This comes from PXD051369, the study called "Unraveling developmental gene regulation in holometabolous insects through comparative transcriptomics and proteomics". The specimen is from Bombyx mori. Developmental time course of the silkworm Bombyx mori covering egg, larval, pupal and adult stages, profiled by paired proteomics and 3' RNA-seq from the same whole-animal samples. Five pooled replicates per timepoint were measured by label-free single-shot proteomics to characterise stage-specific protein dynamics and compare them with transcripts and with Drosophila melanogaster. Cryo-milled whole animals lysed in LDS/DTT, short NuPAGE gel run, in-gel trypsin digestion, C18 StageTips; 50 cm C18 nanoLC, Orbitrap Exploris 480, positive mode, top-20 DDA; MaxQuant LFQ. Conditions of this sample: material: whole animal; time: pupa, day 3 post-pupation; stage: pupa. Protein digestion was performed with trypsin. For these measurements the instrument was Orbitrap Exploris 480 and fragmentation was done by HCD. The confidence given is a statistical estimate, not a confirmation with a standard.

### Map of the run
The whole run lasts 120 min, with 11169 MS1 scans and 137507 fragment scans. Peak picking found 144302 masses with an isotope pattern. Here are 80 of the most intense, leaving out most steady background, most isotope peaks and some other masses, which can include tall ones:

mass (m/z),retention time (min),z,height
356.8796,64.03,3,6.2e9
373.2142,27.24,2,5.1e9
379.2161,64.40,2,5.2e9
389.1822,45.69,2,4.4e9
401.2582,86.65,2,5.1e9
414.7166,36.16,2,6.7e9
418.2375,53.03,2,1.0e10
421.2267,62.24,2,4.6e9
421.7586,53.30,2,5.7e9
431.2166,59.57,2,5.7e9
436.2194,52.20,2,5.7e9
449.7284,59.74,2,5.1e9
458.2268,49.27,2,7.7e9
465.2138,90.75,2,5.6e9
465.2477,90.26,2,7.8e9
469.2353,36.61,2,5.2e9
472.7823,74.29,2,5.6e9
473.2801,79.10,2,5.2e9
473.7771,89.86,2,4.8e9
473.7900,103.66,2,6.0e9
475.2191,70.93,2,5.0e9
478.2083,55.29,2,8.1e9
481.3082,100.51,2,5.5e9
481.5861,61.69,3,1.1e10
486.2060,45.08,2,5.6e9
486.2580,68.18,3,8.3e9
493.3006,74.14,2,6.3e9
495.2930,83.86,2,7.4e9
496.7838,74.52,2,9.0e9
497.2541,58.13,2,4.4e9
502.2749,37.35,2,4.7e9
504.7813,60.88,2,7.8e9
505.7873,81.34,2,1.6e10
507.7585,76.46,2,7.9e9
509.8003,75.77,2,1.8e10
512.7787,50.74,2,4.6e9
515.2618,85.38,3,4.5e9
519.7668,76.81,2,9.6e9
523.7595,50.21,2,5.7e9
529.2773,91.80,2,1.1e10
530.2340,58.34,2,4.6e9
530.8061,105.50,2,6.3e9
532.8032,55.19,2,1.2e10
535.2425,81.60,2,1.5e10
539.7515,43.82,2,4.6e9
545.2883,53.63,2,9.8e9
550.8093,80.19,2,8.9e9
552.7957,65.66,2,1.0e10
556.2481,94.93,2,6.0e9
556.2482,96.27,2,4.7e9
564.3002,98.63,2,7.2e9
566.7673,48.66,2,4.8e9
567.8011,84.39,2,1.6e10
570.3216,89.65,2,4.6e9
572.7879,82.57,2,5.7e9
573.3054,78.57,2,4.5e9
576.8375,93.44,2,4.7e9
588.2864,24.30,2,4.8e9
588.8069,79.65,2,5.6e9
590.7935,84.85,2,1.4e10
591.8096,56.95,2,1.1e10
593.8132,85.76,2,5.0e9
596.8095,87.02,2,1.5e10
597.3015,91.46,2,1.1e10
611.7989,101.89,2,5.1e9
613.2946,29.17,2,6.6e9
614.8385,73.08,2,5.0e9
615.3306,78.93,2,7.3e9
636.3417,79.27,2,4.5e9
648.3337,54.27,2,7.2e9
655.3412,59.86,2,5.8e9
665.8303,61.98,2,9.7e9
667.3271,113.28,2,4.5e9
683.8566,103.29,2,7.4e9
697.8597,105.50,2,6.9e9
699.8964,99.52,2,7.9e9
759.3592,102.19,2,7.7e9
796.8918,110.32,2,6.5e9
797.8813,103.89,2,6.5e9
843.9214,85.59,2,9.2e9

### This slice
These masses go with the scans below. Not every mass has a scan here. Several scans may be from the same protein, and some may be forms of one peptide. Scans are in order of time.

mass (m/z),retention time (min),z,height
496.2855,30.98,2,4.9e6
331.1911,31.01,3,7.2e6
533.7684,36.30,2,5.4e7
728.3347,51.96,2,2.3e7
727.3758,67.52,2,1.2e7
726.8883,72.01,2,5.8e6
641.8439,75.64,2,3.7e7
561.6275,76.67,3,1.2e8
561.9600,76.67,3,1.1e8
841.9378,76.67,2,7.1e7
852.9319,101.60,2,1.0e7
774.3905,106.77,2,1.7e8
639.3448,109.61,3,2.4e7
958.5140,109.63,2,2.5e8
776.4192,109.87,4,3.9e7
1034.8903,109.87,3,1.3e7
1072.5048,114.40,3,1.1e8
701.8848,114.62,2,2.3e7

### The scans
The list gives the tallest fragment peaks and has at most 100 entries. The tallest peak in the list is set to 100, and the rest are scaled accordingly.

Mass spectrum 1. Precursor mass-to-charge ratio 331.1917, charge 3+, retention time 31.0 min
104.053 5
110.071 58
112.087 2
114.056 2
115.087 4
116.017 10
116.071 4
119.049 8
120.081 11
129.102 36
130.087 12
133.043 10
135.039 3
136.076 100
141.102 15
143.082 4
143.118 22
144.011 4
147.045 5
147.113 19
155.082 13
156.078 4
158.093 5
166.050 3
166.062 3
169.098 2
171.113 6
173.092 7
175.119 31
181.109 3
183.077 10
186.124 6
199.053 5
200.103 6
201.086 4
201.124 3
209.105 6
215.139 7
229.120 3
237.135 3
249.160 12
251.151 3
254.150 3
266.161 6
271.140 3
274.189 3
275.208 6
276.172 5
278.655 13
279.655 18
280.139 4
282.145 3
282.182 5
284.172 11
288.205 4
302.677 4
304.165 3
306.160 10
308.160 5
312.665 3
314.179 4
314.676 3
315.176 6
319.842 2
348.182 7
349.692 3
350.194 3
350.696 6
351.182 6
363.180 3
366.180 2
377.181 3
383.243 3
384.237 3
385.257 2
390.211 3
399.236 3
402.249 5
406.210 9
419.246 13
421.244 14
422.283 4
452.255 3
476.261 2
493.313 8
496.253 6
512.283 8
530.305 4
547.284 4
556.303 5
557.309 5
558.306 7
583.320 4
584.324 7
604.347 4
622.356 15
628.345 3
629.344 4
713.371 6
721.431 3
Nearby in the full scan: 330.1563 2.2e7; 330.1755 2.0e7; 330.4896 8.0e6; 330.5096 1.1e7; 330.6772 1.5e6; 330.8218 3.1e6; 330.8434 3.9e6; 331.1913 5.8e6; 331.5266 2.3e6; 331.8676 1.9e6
Possible peptides:
1. AQAVEAFKK (90%)
Source protein: EF-hand domain-containing protein (101737486, A0A8R1WK38)
Peak annotations:
120.081 immonium F
129.102 y1-H2O
130.087 y1-NH3
147.113 y1
183.077 b2-NH3
200.103 b2
271.140 b3
275.208 y2
302.677 y5-H2O++
452.255 y8-NH3++
493.313 y4
604.347 y5-H2O
622.356 y5
721.431 y6

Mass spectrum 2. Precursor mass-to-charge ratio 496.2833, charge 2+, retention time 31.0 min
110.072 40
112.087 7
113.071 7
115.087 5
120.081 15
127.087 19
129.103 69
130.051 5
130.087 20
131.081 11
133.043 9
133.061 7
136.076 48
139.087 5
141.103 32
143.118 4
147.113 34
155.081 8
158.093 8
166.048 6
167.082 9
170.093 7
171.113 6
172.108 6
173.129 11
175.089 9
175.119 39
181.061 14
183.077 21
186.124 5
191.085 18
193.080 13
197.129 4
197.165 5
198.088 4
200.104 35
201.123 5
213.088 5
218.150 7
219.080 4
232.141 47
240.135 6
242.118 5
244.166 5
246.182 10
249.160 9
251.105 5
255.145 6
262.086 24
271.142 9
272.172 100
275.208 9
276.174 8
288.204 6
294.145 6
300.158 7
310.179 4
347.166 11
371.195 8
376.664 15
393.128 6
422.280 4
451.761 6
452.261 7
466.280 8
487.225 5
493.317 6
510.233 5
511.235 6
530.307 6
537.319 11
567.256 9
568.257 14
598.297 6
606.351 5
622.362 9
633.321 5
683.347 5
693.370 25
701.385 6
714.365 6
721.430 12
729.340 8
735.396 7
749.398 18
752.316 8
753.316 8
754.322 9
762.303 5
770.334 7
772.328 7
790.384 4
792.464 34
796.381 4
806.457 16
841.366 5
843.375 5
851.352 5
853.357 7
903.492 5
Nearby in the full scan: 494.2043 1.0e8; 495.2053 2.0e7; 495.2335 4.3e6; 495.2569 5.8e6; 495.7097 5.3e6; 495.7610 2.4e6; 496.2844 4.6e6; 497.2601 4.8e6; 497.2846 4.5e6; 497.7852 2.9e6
Same neutral mass as scan 1, at another charge and at about the same time. The peaks in common include scan 1's b2, b3, y1, y2, y4, y5 and y6.
Possible peptides:
1. AQAVEAFKK (99%)
Source protein: EF-hand domain-containing protein (101737486, A0A8R1WK38)
Peak annotations:
120.081 immonium F
129.103 y1-H2O
130.087 y1-NH3
147.113 y1
172.108 a2
183.077 b2-NH3
200.104 b2
271.142 b3
275.208 y2
422.280 y3
451.761 y8-H2O++
493.317 y4
622.362 y5
721.430 y6
792.464 y7
903.492 y8-NH3

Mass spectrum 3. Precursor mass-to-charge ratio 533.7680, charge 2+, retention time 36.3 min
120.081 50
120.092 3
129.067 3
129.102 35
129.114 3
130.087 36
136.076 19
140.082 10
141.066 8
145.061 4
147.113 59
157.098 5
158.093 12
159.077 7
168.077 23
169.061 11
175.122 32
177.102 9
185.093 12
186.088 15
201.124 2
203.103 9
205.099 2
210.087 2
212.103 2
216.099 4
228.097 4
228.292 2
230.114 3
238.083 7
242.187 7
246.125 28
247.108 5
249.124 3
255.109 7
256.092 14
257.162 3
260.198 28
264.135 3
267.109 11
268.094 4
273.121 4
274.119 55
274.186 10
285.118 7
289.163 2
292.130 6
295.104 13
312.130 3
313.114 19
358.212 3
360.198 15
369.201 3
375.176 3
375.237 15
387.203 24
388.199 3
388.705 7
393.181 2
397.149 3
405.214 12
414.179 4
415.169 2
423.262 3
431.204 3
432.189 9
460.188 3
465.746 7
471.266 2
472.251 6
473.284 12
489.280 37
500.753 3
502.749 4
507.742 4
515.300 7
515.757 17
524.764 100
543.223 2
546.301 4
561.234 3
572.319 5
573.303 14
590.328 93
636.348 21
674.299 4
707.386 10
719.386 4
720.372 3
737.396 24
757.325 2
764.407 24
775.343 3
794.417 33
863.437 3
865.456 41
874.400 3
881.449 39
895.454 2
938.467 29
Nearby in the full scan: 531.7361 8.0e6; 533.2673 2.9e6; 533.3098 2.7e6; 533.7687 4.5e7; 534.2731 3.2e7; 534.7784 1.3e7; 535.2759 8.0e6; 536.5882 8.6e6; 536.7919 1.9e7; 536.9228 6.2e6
Possible peptides:
1. QGSGFTNTVR (99%)
Source protein: Pyruvate kinase (A0A8R1WK63)
Peak annotations:
120.081 immonium F
129.114 immonium R
145.061 int(GS)
158.093 a2
168.077 b2-H2O
169.061 b2-NH3
175.122 y1
177.102 int(GF-CO)
186.088 b2
201.124 int(TV)
205.099 int(GF)
216.099 int(TN)
249.124 int(FT)
255.109 b3-H2O
256.092 b3-NH3
257.162 y2-NH3
273.121 b3
274.119 int(SGF-H2O)
274.186 y2
292.130 int(SGF)
312.130 b4-H2O
313.114 b4-NH3
358.212 y3-NH3
360.198 y6-H2O++
369.201 y6++
375.237 y3
388.705 y7-H2O++
460.188 b5-NH3
471.266 y4-H2O
472.251 y4-NH3
489.280 y4
524.764 precursor-H2O++
561.234 b6-NH3
572.319 y5-H2O
573.303 y5-NH3
590.328 y5
674.299 b7-H2O
719.386 y6-H2O
720.372 y6-NH3
737.396 y6
775.343 b8-H2O
794.417 y7
863.437 y8-H2O
874.400 b9-H2O
881.449 y8
938.467 y9

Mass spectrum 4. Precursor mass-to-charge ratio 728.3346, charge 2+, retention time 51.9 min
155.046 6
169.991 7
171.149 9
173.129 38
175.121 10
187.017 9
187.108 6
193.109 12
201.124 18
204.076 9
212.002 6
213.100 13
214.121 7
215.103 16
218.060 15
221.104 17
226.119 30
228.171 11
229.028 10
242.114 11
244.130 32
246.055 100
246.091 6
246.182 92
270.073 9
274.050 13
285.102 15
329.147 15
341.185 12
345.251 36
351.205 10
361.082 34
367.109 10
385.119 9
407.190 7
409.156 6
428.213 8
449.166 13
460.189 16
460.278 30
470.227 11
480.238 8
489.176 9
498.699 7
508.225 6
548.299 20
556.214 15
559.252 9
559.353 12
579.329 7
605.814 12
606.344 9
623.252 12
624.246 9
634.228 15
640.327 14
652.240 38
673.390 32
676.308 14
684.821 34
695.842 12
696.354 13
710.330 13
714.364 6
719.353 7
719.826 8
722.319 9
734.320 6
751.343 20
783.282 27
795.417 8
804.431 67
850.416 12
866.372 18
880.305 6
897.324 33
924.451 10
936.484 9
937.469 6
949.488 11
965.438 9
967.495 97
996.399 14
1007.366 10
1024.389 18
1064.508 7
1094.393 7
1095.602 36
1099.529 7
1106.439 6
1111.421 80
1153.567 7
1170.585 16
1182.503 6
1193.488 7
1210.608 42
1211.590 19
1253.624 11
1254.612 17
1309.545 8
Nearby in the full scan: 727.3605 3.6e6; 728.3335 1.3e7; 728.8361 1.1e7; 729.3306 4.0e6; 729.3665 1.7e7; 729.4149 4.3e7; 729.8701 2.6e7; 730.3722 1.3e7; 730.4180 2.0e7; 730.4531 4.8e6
Possible peptides: no confident match

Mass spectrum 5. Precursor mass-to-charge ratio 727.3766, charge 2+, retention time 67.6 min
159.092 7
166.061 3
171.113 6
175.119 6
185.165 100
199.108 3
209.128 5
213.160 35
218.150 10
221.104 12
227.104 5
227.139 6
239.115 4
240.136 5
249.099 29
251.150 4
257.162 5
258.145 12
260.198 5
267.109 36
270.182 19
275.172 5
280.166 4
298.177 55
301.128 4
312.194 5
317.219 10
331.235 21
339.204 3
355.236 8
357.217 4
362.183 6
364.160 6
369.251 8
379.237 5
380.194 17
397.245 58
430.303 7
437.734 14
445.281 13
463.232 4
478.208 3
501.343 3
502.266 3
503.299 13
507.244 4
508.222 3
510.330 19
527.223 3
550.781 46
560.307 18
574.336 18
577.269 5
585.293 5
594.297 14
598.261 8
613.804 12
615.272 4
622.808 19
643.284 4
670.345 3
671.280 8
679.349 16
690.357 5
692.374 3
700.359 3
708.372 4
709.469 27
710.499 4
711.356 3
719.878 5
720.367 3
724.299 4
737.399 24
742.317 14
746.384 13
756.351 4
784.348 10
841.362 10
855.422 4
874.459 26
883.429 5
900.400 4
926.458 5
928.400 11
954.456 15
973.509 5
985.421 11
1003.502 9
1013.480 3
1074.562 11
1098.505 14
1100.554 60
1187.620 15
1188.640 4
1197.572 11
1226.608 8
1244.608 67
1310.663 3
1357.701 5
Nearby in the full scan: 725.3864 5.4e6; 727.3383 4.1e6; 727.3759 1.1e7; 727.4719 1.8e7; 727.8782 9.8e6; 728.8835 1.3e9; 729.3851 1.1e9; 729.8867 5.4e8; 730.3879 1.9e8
Possible peptides:
1. EHLTNIWN[Deamidated]GLQK (99%)
Source protein: EF-hand domain-containing protein (101737486, A0A8R1WK38)
Peak annotations:
159.092 immonium W
239.115 a2
249.099 b2-H2O
257.162 y2-H2O
258.145 y2-NH3
267.109 b2
275.172 y2
362.183 b3-H2O
380.194 b3
445.281 y4
463.232 b4-H2O
560.307 y5
577.269 b5-H2O
690.357 b6-H2O
708.372 b6
746.384 y6
973.509 y8
1074.562 y9

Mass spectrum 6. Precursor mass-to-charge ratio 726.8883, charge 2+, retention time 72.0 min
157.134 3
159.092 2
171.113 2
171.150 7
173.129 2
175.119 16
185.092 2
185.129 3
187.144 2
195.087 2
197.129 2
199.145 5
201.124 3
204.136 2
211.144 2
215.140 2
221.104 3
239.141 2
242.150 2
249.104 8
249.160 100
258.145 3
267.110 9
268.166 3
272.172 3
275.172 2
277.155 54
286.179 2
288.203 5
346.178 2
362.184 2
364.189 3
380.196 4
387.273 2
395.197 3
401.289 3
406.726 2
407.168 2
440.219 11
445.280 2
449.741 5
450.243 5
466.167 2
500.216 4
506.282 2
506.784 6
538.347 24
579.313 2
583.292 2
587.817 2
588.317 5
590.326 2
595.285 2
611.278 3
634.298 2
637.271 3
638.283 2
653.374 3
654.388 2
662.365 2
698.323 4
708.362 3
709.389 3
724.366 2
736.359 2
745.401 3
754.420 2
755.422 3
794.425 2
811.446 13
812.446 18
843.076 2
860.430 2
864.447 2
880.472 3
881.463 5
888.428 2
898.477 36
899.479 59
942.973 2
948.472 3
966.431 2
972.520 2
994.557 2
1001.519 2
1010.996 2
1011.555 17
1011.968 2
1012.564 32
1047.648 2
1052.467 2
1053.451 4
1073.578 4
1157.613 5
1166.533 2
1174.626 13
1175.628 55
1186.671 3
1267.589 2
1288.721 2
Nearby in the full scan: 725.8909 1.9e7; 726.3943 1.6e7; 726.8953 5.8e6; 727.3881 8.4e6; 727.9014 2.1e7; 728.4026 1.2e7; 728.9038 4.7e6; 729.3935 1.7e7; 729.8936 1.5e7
Compared with scan 5, this peptide measures about 0.98 Da lighter. Recurring here: scan 5's b2, b3, b6, y2 and y4. Moved by the same mass: that scan's y6 to 745.401, y8 to 972.520, y9 to 1073.578.
Possible peptides:
1. EHLTNIWNGLQK (90%)
Source protein: EF-hand domain-containing protein (101737486, A0A8R1WK38)
Peak annotations:
159.092 immonium W
258.145 y2-NH3
267.110 b2
275.172 y2
346.178 b6-NH3++
362.184 b3-H2O
380.196 b3
445.280 y4
595.285 b5
662.365 y11++
708.362 b6
745.401 y6
972.520 y8
1073.578 y9
1186.671 y10
Further peaks fit a co-eluting peptide: YIYLSGTDHIIR (2+, m/z 725.89): y1 175.119, b2 277.155, y2 288.203, y3 401.289, b3 440.219, y4 538.347, y5 653.374, y6 754.420, y7 811.446, y8 898.477, y9 1011.555, y10 1174.626

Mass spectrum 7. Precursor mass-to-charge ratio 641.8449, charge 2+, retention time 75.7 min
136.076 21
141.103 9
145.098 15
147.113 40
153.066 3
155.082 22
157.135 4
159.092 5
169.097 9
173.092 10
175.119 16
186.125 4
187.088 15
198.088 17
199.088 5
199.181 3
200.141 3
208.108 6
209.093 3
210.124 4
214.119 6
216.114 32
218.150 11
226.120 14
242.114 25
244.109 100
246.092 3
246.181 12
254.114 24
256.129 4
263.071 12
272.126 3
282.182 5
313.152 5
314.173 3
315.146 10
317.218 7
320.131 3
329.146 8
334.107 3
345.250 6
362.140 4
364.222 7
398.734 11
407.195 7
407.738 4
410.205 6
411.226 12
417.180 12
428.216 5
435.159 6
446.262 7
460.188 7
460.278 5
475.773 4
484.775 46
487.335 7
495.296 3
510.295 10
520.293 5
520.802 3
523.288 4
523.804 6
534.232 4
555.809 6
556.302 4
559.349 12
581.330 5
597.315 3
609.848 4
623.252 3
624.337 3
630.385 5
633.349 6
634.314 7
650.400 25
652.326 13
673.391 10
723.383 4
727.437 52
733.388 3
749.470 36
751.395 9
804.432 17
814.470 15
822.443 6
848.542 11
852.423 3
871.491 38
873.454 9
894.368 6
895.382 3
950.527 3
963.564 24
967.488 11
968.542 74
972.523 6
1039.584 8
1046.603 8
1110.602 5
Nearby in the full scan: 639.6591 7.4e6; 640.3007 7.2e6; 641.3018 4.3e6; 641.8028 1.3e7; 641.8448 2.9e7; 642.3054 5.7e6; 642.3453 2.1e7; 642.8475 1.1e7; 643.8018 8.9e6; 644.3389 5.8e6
Possible peptides:
1. GWAPGSPALEVAK (99%)
Source protein: EF-hand domain-containing protein (101737486, A0A8R1WK38)
Peak annotations:
141.103 int(AP-CO)
147.113 y1
155.082 int(PG)
159.092 immonium W
169.097 int(AP)
200.141 y2-H2O
216.114 a2
218.150 y2
226.120 int(APG)
242.114 int(PGS)
244.109 b2
256.129 int(SPA)
282.182 int(PAL)
313.152 int(APGS)
314.173 int(ALE)
315.146 b3
317.218 y3
364.222 y7++
398.734 y8-H2O++
407.738 y8++
410.205 int(PGSPA)
411.226 int(PALE)
446.262 y4
475.773 y10-H2O++
484.775 y10++
510.295 int(PALEV)
520.293 y11++
523.288 int(PGSPAL)
559.349 y5
581.330 int(PALEVA)
630.385 y6
727.437 y7
814.470 y8
871.491 y9
950.527 y10-H2O
968.542 y10
1039.584 y11

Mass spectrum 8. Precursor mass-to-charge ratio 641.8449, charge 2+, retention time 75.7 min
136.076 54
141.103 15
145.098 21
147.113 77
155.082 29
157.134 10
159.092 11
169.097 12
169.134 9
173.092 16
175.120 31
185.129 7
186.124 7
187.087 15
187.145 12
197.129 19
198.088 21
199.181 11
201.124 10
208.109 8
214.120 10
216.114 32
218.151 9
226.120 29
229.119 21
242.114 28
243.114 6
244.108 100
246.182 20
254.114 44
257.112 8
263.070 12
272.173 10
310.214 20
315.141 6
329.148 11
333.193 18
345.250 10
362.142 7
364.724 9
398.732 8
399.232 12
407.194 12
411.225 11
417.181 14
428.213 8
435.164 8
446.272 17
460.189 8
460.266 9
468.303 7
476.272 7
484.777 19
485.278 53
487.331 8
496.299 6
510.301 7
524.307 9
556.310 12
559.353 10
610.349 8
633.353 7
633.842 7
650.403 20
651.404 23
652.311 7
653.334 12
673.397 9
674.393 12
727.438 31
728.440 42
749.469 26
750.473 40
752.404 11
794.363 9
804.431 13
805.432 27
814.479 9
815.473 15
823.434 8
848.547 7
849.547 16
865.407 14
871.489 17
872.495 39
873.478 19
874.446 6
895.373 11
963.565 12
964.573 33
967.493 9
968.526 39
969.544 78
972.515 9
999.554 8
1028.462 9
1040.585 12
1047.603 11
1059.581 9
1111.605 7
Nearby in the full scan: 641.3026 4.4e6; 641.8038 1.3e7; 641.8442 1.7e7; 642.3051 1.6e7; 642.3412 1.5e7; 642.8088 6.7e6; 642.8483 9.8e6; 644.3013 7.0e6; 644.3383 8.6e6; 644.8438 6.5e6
The same precursor as scan 7 and at about the same time. The peaks in common include that scan's y1, y2, y5, y7, y8, y9, y10 and y10++.
Possible peptides:
1. GWAPGSPALEVAK (99%)
Source protein: EF-hand domain-containing protein (101737486, A0A8R1WK38)
Peak annotations:
147.113 y1
159.092 immonium W
201.124 y2-NH3
216.114 a2
218.151 y2
226.120 int(APG)
242.114 int(PGS)
244.108 b2
315.141 b3
398.732 y8-H2O++
411.225 int(PALE)
484.777 y10++
559.353 y5
727.438 y7
814.479 y8
871.489 y9
968.526 y10

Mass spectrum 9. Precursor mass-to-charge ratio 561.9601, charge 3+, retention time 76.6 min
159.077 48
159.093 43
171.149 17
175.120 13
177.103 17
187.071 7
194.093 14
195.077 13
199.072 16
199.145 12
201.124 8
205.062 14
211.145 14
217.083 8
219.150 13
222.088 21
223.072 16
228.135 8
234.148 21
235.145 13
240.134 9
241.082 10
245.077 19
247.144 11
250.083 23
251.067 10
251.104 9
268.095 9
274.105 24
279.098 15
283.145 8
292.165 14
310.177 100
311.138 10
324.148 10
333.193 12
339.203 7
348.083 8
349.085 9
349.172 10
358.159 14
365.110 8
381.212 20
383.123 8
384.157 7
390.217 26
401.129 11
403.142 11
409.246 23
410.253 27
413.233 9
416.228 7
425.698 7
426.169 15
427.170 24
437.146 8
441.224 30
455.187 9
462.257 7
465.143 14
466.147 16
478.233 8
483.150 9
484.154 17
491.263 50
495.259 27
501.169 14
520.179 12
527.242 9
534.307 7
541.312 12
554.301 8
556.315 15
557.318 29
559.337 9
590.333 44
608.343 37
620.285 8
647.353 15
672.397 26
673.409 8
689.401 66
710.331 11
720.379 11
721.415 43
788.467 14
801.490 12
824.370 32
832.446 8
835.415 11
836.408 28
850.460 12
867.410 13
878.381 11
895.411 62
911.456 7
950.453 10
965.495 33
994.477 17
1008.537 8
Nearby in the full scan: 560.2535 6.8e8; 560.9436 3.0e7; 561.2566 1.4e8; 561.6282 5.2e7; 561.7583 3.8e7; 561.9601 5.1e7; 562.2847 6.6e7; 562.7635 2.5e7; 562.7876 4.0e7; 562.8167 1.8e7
Possible peptides:
1. GFVHPGDNAVVVTGWK with an M+1 precursor (99%)
Source protein: Pyruvate kinase (A0A8R1WK63)
Peak annotations:
159.093 immonium W
177.103 a2
333.193 y2
390.217 y3
413.233 a4
441.224 b4
455.187 int(PGDNA)
491.263 y4
590.333 y5
689.401 y6
710.331 b7
788.467 y7
824.370 b8
867.410 a9
878.381 b9-NH3
895.411 b9
994.477 b10

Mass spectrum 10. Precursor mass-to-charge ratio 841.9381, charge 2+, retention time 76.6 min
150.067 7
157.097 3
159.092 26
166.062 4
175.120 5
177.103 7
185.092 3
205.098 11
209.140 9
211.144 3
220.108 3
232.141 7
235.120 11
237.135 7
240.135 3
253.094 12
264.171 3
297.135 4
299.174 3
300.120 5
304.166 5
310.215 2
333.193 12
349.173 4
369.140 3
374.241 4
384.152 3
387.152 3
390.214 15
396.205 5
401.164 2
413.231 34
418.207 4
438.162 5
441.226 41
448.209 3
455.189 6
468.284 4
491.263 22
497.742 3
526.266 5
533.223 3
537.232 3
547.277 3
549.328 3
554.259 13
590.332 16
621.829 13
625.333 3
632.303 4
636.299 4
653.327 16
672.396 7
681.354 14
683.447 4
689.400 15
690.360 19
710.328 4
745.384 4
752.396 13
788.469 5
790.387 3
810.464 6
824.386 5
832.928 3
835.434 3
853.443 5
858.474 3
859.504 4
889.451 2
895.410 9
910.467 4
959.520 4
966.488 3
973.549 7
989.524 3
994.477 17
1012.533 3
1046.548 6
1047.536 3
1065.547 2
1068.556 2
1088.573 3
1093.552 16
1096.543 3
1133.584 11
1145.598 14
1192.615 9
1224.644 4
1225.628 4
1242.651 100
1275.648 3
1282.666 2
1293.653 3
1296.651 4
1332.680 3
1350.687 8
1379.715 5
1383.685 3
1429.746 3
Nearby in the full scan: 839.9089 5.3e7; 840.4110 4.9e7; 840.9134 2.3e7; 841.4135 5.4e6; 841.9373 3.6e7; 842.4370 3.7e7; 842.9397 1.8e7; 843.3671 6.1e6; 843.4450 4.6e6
Possible peptides:
1. GFVHPGDNAVVVTGWK (99%)
Source protein: Pyruvate kinase (A0A8R1WK63)
Peak annotations:
159.092 immonium W
177.103 a2
205.098 b2
209.140 int(VH-CO)
235.120 int(HP)
237.135 int(VH)
304.166 b3
333.193 y2
384.152 int(PGDN)
390.214 y3
413.231 a4
441.226 b4
448.209 b9++
455.189 int(PGDNA)
491.263 y4
497.742 b10++
547.277 b11++
554.259 int(PGDNAV)
590.332 y5
621.829 y12++
681.354 y13-H2O++
689.400 y6
690.360 y13++
710.328 b7
788.469 y7
832.928 precursor-H2O++
859.504 y8
895.410 b9
966.488 a10
973.549 y9
994.477 b10
1065.547 a11
1088.573 y10
1093.552 b11
1145.598 y11
1192.615 b12
1224.644 y12-H2O
1225.628 y12-NH3
1242.651 y12
1275.648 b13-H2O
1293.653 b13
1332.680 b14-H2O
1350.687 b14
1379.715 y13

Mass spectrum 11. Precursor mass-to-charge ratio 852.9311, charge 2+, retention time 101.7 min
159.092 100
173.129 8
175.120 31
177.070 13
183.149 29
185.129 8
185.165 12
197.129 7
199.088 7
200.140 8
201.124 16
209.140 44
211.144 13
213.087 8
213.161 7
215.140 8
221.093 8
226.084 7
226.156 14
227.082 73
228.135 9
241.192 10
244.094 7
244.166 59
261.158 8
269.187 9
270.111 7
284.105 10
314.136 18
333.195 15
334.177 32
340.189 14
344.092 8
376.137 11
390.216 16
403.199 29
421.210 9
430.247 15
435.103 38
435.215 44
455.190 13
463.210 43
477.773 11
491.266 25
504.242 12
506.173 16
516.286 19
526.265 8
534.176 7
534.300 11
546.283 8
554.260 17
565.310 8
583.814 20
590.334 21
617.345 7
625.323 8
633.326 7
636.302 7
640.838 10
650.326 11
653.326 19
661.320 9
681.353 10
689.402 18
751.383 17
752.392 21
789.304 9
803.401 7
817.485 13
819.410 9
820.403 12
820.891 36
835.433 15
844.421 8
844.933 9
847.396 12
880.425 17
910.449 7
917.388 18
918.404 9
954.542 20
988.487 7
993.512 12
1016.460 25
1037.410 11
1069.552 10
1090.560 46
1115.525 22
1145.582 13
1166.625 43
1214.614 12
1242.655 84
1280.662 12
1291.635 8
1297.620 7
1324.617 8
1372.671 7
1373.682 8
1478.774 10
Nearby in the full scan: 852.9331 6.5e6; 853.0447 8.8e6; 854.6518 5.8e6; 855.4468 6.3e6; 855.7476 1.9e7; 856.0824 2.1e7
Possible peptides: no reliable match

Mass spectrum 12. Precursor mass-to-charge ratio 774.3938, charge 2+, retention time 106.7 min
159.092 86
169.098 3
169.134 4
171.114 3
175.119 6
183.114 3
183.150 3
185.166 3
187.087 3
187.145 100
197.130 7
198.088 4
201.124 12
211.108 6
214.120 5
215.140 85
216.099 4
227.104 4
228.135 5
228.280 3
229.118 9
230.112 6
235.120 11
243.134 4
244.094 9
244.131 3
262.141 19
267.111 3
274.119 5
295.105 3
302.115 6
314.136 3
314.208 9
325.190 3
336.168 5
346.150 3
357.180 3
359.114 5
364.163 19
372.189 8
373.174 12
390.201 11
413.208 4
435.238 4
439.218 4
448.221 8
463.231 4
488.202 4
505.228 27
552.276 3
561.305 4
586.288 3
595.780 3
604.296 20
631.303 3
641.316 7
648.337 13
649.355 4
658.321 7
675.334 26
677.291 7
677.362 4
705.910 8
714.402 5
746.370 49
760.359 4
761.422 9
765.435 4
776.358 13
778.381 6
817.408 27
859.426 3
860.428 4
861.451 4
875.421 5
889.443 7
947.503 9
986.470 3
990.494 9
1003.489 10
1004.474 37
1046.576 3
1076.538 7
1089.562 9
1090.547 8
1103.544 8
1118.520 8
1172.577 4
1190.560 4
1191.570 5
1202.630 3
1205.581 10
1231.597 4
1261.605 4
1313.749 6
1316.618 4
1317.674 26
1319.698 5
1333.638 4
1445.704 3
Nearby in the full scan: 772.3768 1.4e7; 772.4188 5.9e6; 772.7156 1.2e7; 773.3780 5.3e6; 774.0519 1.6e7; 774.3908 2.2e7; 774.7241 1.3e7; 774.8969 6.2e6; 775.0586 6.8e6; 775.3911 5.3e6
Possible peptides:
1. ITQEEWLSLWDK (99%)
Source protein: EF-hand domain-containing protein (101737486, A0A8R1WK38)
Peak annotations:
159.092 immonium W
187.145 a2
197.130 b2-H2O
215.140 b2
244.131 y2-H2O
262.141 y2
314.208 int(LSL)
325.190 b3-H2O
448.221 y3
488.202 int(TQEE)
561.305 y4
648.337 y5
658.321 y10-H2O++
761.422 y6
947.503 y7
1076.538 y8
1205.581 y9
1316.618 y10-NH3
1333.638 y10

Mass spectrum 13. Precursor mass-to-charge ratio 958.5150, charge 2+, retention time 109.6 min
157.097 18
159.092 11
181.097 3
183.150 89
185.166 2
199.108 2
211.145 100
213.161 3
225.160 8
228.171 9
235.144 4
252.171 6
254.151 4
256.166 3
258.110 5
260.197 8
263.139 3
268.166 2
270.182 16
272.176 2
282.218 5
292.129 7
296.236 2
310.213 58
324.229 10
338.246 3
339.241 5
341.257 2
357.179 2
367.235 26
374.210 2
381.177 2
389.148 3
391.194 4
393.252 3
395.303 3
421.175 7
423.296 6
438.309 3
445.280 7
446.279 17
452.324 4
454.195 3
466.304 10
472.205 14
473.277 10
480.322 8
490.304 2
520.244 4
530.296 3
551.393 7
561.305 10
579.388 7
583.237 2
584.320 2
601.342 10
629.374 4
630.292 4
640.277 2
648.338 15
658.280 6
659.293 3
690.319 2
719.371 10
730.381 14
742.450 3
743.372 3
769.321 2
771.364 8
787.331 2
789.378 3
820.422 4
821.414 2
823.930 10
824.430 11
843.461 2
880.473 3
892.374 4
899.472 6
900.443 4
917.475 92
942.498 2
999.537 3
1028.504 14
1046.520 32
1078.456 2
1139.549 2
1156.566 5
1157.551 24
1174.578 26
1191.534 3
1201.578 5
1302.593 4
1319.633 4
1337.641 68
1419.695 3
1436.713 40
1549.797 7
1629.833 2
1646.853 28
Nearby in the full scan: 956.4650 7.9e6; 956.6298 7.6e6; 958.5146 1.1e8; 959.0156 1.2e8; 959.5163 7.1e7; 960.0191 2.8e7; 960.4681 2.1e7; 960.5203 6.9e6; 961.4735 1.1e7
Possible peptides:
1. GVLPIVYQEPTASDWLK (99%)
Source protein: Pyruvate kinase (A0A8R1WK63)
Peak annotations:
157.097 b2
159.092 immonium W
181.097 int(PT-H2O)
183.150 int(LP-CO)
185.166 int(VL-CO)
199.108 int(PT)
211.145 int(LP)
213.161 int(VL)
235.144 int(VY-CO)
252.171 b3-H2O
258.110 int(QE)
260.197 y2
263.139 int(VY)
270.182 b3
292.129 int(YQ)
310.213 int(VLP)
324.229 int(LPI)
339.241 a4
357.179 int(PTAS)
367.235 b4
389.148 int(SDW)
421.175 int(YQE)
423.296 int(VLPI)
446.279 y3
452.324 a5
472.205 int(PTASD)
473.277 int(PIVY)
480.322 b5
520.244 int(VYQE)
551.393 a6
561.305 y4
579.388 b6
648.338 y5
719.371 y6
730.381 int(PIVYQE)
742.450 b7
820.422 y7
823.930 y14++
824.430 y14++ isotope
880.473 y15++
899.472 y8-H2O
900.443 y8-NH3
917.475 y8
1028.504 y9-H2O
1046.520 y9
1156.566 y10-H2O
1157.551 y10-NH3
1174.578 y10
1319.633 y11-H2O
1337.641 y11
1419.695 y12-NH3
1436.713 y12
1549.797 y13
1629.833 y14-NH3
1646.853 y14

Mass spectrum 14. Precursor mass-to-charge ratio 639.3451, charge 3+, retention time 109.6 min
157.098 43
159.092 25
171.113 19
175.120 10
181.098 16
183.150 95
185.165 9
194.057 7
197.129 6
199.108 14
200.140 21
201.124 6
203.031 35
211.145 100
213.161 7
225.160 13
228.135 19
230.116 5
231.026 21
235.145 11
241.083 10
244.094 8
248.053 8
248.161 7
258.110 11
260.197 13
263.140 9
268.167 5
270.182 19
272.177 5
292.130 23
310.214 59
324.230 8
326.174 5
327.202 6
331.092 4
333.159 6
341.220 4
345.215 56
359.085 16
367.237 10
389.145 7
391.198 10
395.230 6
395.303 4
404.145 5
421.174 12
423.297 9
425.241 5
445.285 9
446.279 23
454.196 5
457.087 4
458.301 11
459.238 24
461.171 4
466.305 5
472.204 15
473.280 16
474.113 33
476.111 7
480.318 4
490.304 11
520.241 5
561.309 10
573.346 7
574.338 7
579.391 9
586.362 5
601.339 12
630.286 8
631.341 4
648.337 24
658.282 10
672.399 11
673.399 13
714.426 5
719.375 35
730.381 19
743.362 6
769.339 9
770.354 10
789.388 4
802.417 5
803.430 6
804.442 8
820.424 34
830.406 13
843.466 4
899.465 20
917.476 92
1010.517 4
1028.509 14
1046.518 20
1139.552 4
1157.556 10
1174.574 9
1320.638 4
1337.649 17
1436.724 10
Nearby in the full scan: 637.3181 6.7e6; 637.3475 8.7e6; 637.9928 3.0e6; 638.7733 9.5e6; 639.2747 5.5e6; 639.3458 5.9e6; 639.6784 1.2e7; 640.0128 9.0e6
Same neutral mass as scan 13, in a different charge state and at about the same time. Shared peaks include scan 13's y5, y6, y7, y8, y9, y10, y11 and y12.
Possible peptides:
1. GVLPIVYQEPTASDWLK (99%)
Source protein: Pyruvate kinase (A0A8R1WK63)
Peak annotations:
157.098 b2
159.092 immonium W
260.197 y2
270.182 b3
310.214 int(VLP)
324.230 int(LPI)
367.237 b4
389.145 int(SDW)
391.198 int(VYQ)
421.174 int(YQE)
423.297 int(VLPI)
446.279 y3
459.238 y8++
472.204 int(PTASD)
473.280 int(PIVY)
480.318 b5
520.241 int(VYQE)
561.309 y4
579.391 b6
601.339 int(PIVYQ)
648.337 y5
658.282 int(PTASDW)
719.375 y6
730.381 int(PIVYQE)
802.417 y7-H2O
820.424 y7
899.465 y8-H2O
917.476 y8
1028.509 y9-H2O
1046.518 y9
1157.556 y10-NH3
1174.574 y10
1337.649 y11
1436.724 y12

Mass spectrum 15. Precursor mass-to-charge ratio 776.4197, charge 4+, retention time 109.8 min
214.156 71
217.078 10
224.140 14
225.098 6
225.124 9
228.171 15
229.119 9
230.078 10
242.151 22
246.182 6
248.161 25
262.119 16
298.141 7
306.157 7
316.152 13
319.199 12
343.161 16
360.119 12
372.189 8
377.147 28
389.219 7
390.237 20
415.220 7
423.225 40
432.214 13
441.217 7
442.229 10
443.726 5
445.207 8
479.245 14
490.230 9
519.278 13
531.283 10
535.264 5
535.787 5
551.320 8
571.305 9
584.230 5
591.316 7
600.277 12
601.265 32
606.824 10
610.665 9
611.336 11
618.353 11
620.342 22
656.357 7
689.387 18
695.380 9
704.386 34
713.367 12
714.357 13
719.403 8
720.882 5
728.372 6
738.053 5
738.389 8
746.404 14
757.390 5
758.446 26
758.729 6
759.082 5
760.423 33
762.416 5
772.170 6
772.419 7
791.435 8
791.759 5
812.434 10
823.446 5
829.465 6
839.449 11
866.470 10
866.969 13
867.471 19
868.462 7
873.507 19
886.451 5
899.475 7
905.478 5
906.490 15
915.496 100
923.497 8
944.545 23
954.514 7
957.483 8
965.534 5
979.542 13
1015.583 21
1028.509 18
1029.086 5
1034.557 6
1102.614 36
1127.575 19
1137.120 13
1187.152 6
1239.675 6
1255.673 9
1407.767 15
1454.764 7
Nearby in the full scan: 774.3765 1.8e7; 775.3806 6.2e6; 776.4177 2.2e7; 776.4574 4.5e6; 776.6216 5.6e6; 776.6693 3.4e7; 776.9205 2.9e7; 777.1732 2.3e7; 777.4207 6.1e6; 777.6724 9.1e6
Possible peptides:
1. QLFNDLVSEVKPPIDPAHSAAIAAVEAATK (99%)
Source protein: Pyruvate kinase (A0A8R1WK63)
Peak annotations:
214.156 a2
224.140 b2-H2O
225.098 int(HS)
225.124 b2-NH3
228.171 int(VK)
229.119 int(DL)
230.078 int(ND)
242.151 b2
248.161 y2
262.119 int(FN)
298.141 int(VSE-H2O)
306.157 int(PAH)
316.152 int(VSE)
319.199 y3
343.161 int(NDL)
372.189 b3-NH3
377.147 int(FND)
389.219 b3
390.237 y4
415.220 int(DLVS)
423.225 int(PPID)
442.229 int(NDLV)
490.230 int(LFND)
519.278 y5
535.264 int(PAHSAA)
591.316 int(PPIDPA)
600.277 b5-H2O
601.265 b5-NH3
610.665 y19+++
611.336 y13-H2O++
618.353 y6
620.342 y13++
689.387 y7
695.380 y15-H2O++
704.386 y15++
713.367 b6-H2O
760.423 y8
772.170 precursor-NH3++++
772.419 precursor-NH3++++ isotope
791.435 y24+++
812.434 b7-H2O
839.449 b15-H2O++
866.969 y18++
867.471 y26+++
873.507 y9
906.490 y19-H2O++
915.496 y19++
923.497 b17-H2O++
944.545 y10
954.514 y28+++
979.542 y20++
1015.583 y11
1028.509 b9-H2O
1029.086 y21++
1102.614 y12
1127.575 b10-H2O
1137.120 y23++
1239.675 y13
1255.673 b11-H2O
1407.767 y15

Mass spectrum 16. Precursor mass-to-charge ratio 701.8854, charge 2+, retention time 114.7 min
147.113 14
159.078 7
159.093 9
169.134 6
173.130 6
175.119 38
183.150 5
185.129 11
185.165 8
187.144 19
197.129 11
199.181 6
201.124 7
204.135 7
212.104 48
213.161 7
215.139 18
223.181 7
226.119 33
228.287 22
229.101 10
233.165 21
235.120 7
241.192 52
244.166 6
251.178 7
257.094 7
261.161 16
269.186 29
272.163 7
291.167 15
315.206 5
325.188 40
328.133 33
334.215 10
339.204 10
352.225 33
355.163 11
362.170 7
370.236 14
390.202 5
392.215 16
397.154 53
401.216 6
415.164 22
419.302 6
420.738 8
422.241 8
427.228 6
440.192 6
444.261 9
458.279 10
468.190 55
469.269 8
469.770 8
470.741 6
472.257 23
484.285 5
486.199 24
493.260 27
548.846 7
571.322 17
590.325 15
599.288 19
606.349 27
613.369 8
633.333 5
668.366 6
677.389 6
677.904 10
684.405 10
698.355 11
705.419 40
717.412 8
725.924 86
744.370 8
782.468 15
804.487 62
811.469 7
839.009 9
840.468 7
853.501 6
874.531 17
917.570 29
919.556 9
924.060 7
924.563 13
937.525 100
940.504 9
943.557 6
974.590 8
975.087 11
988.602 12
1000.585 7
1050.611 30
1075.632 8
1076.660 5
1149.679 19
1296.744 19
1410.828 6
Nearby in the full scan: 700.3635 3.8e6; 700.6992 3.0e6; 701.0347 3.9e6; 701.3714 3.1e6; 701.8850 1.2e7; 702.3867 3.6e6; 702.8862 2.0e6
Possible peptides:
1. C[Pyro-carbamidomethyl]LASAIVVITTSGK (75%)
Source protein: Pyruvate kinase (A0A8R1WK63), if the peptide is right
Peak annotations:
147.113 y1
204.135 y2
229.101 a2
257.094 b2
272.163 int(LAS)
291.167 y3
328.133 b3
392.215 y4
397.154 b4-H2O
415.164 b4
468.190 b5-H2O
486.199 b5
493.260 y5
599.288 b6
606.349 y6
698.355 b7
705.419 y7
804.487 y8
917.570 y9
988.602 y10
1075.632 y11

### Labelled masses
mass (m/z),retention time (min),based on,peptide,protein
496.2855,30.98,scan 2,AQAVEAFKK,EF-hand domain-containing protein (A0A8R1WK38)
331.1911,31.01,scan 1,AQAVEAFKK,EF-hand domain-containing protein (A0A8R1WK38)
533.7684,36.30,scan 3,QGSGFTNTVR,Pyruvate kinase (A0A8R1WK63)
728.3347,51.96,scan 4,unknown,-
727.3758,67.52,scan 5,EHLTNIWN[Deamidated]GLQK,EF-hand domain-containing protein (A0A8R1WK38)
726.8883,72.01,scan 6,EHLTNIWNGLQK,EF-hand domain-containing protein (A0A8R1WK38)
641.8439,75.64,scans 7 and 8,GWAPGSPALEVAK,EF-hand domain-containing protein (A0A8R1WK38)
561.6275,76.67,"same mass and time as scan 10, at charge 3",GFVHPGDNAVVVTGWK,Pyruvate kinase (A0A8R1WK63)
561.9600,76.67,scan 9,GFVHPGDNAVVVTGWK with an M+1 precursor,Pyruvate kinase (A0A8R1WK63)
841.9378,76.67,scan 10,GFVHPGDNAVVVTGWK,Pyruvate kinase (A0A8R1WK63)
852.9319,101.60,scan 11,unknown,-
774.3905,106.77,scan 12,ITQEEWLSLWDK,EF-hand domain-containing protein (A0A8R1WK38)
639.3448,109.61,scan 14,GVLPIVYQEPTASDWLK,Pyruvate kinase (A0A8R1WK63)
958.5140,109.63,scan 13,GVLPIVYQEPTASDWLK,Pyruvate kinase (A0A8R1WK63)
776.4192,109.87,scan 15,QLFNDLVSEVKPPIDPAHSAAIAAVEAATK,Pyruvate kinase (A0A8R1WK63)
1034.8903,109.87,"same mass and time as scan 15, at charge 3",QLFNDLVSEVKPPIDPAHSAAIAAVEAATK,Pyruvate kinase (A0A8R1WK63)
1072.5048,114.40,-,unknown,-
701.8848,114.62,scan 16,C[Pyro-carbamidomethyl]LASAIVVITTSGK (uncertain),"Pyruvate kinase (A0A8R1WK63), if the peptide is right"

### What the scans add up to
- Scans 1, 2, 5, 6, 7, 8 and 12: 4 peptides of EF-hand domain-containing protein (101737486, A0A8R1WK38). These scans cover residues 43-67, 77-88 and 135-143 of its 182 residues.
- Scans 3, 9, 10, 13, 14 and 15: 4 peptides of Pyruvate kinase (A0A8R1WK63). These scans cover residues 385-414, 460-476 and 493-518 of its 523 residues. Scan 16 may belong here too.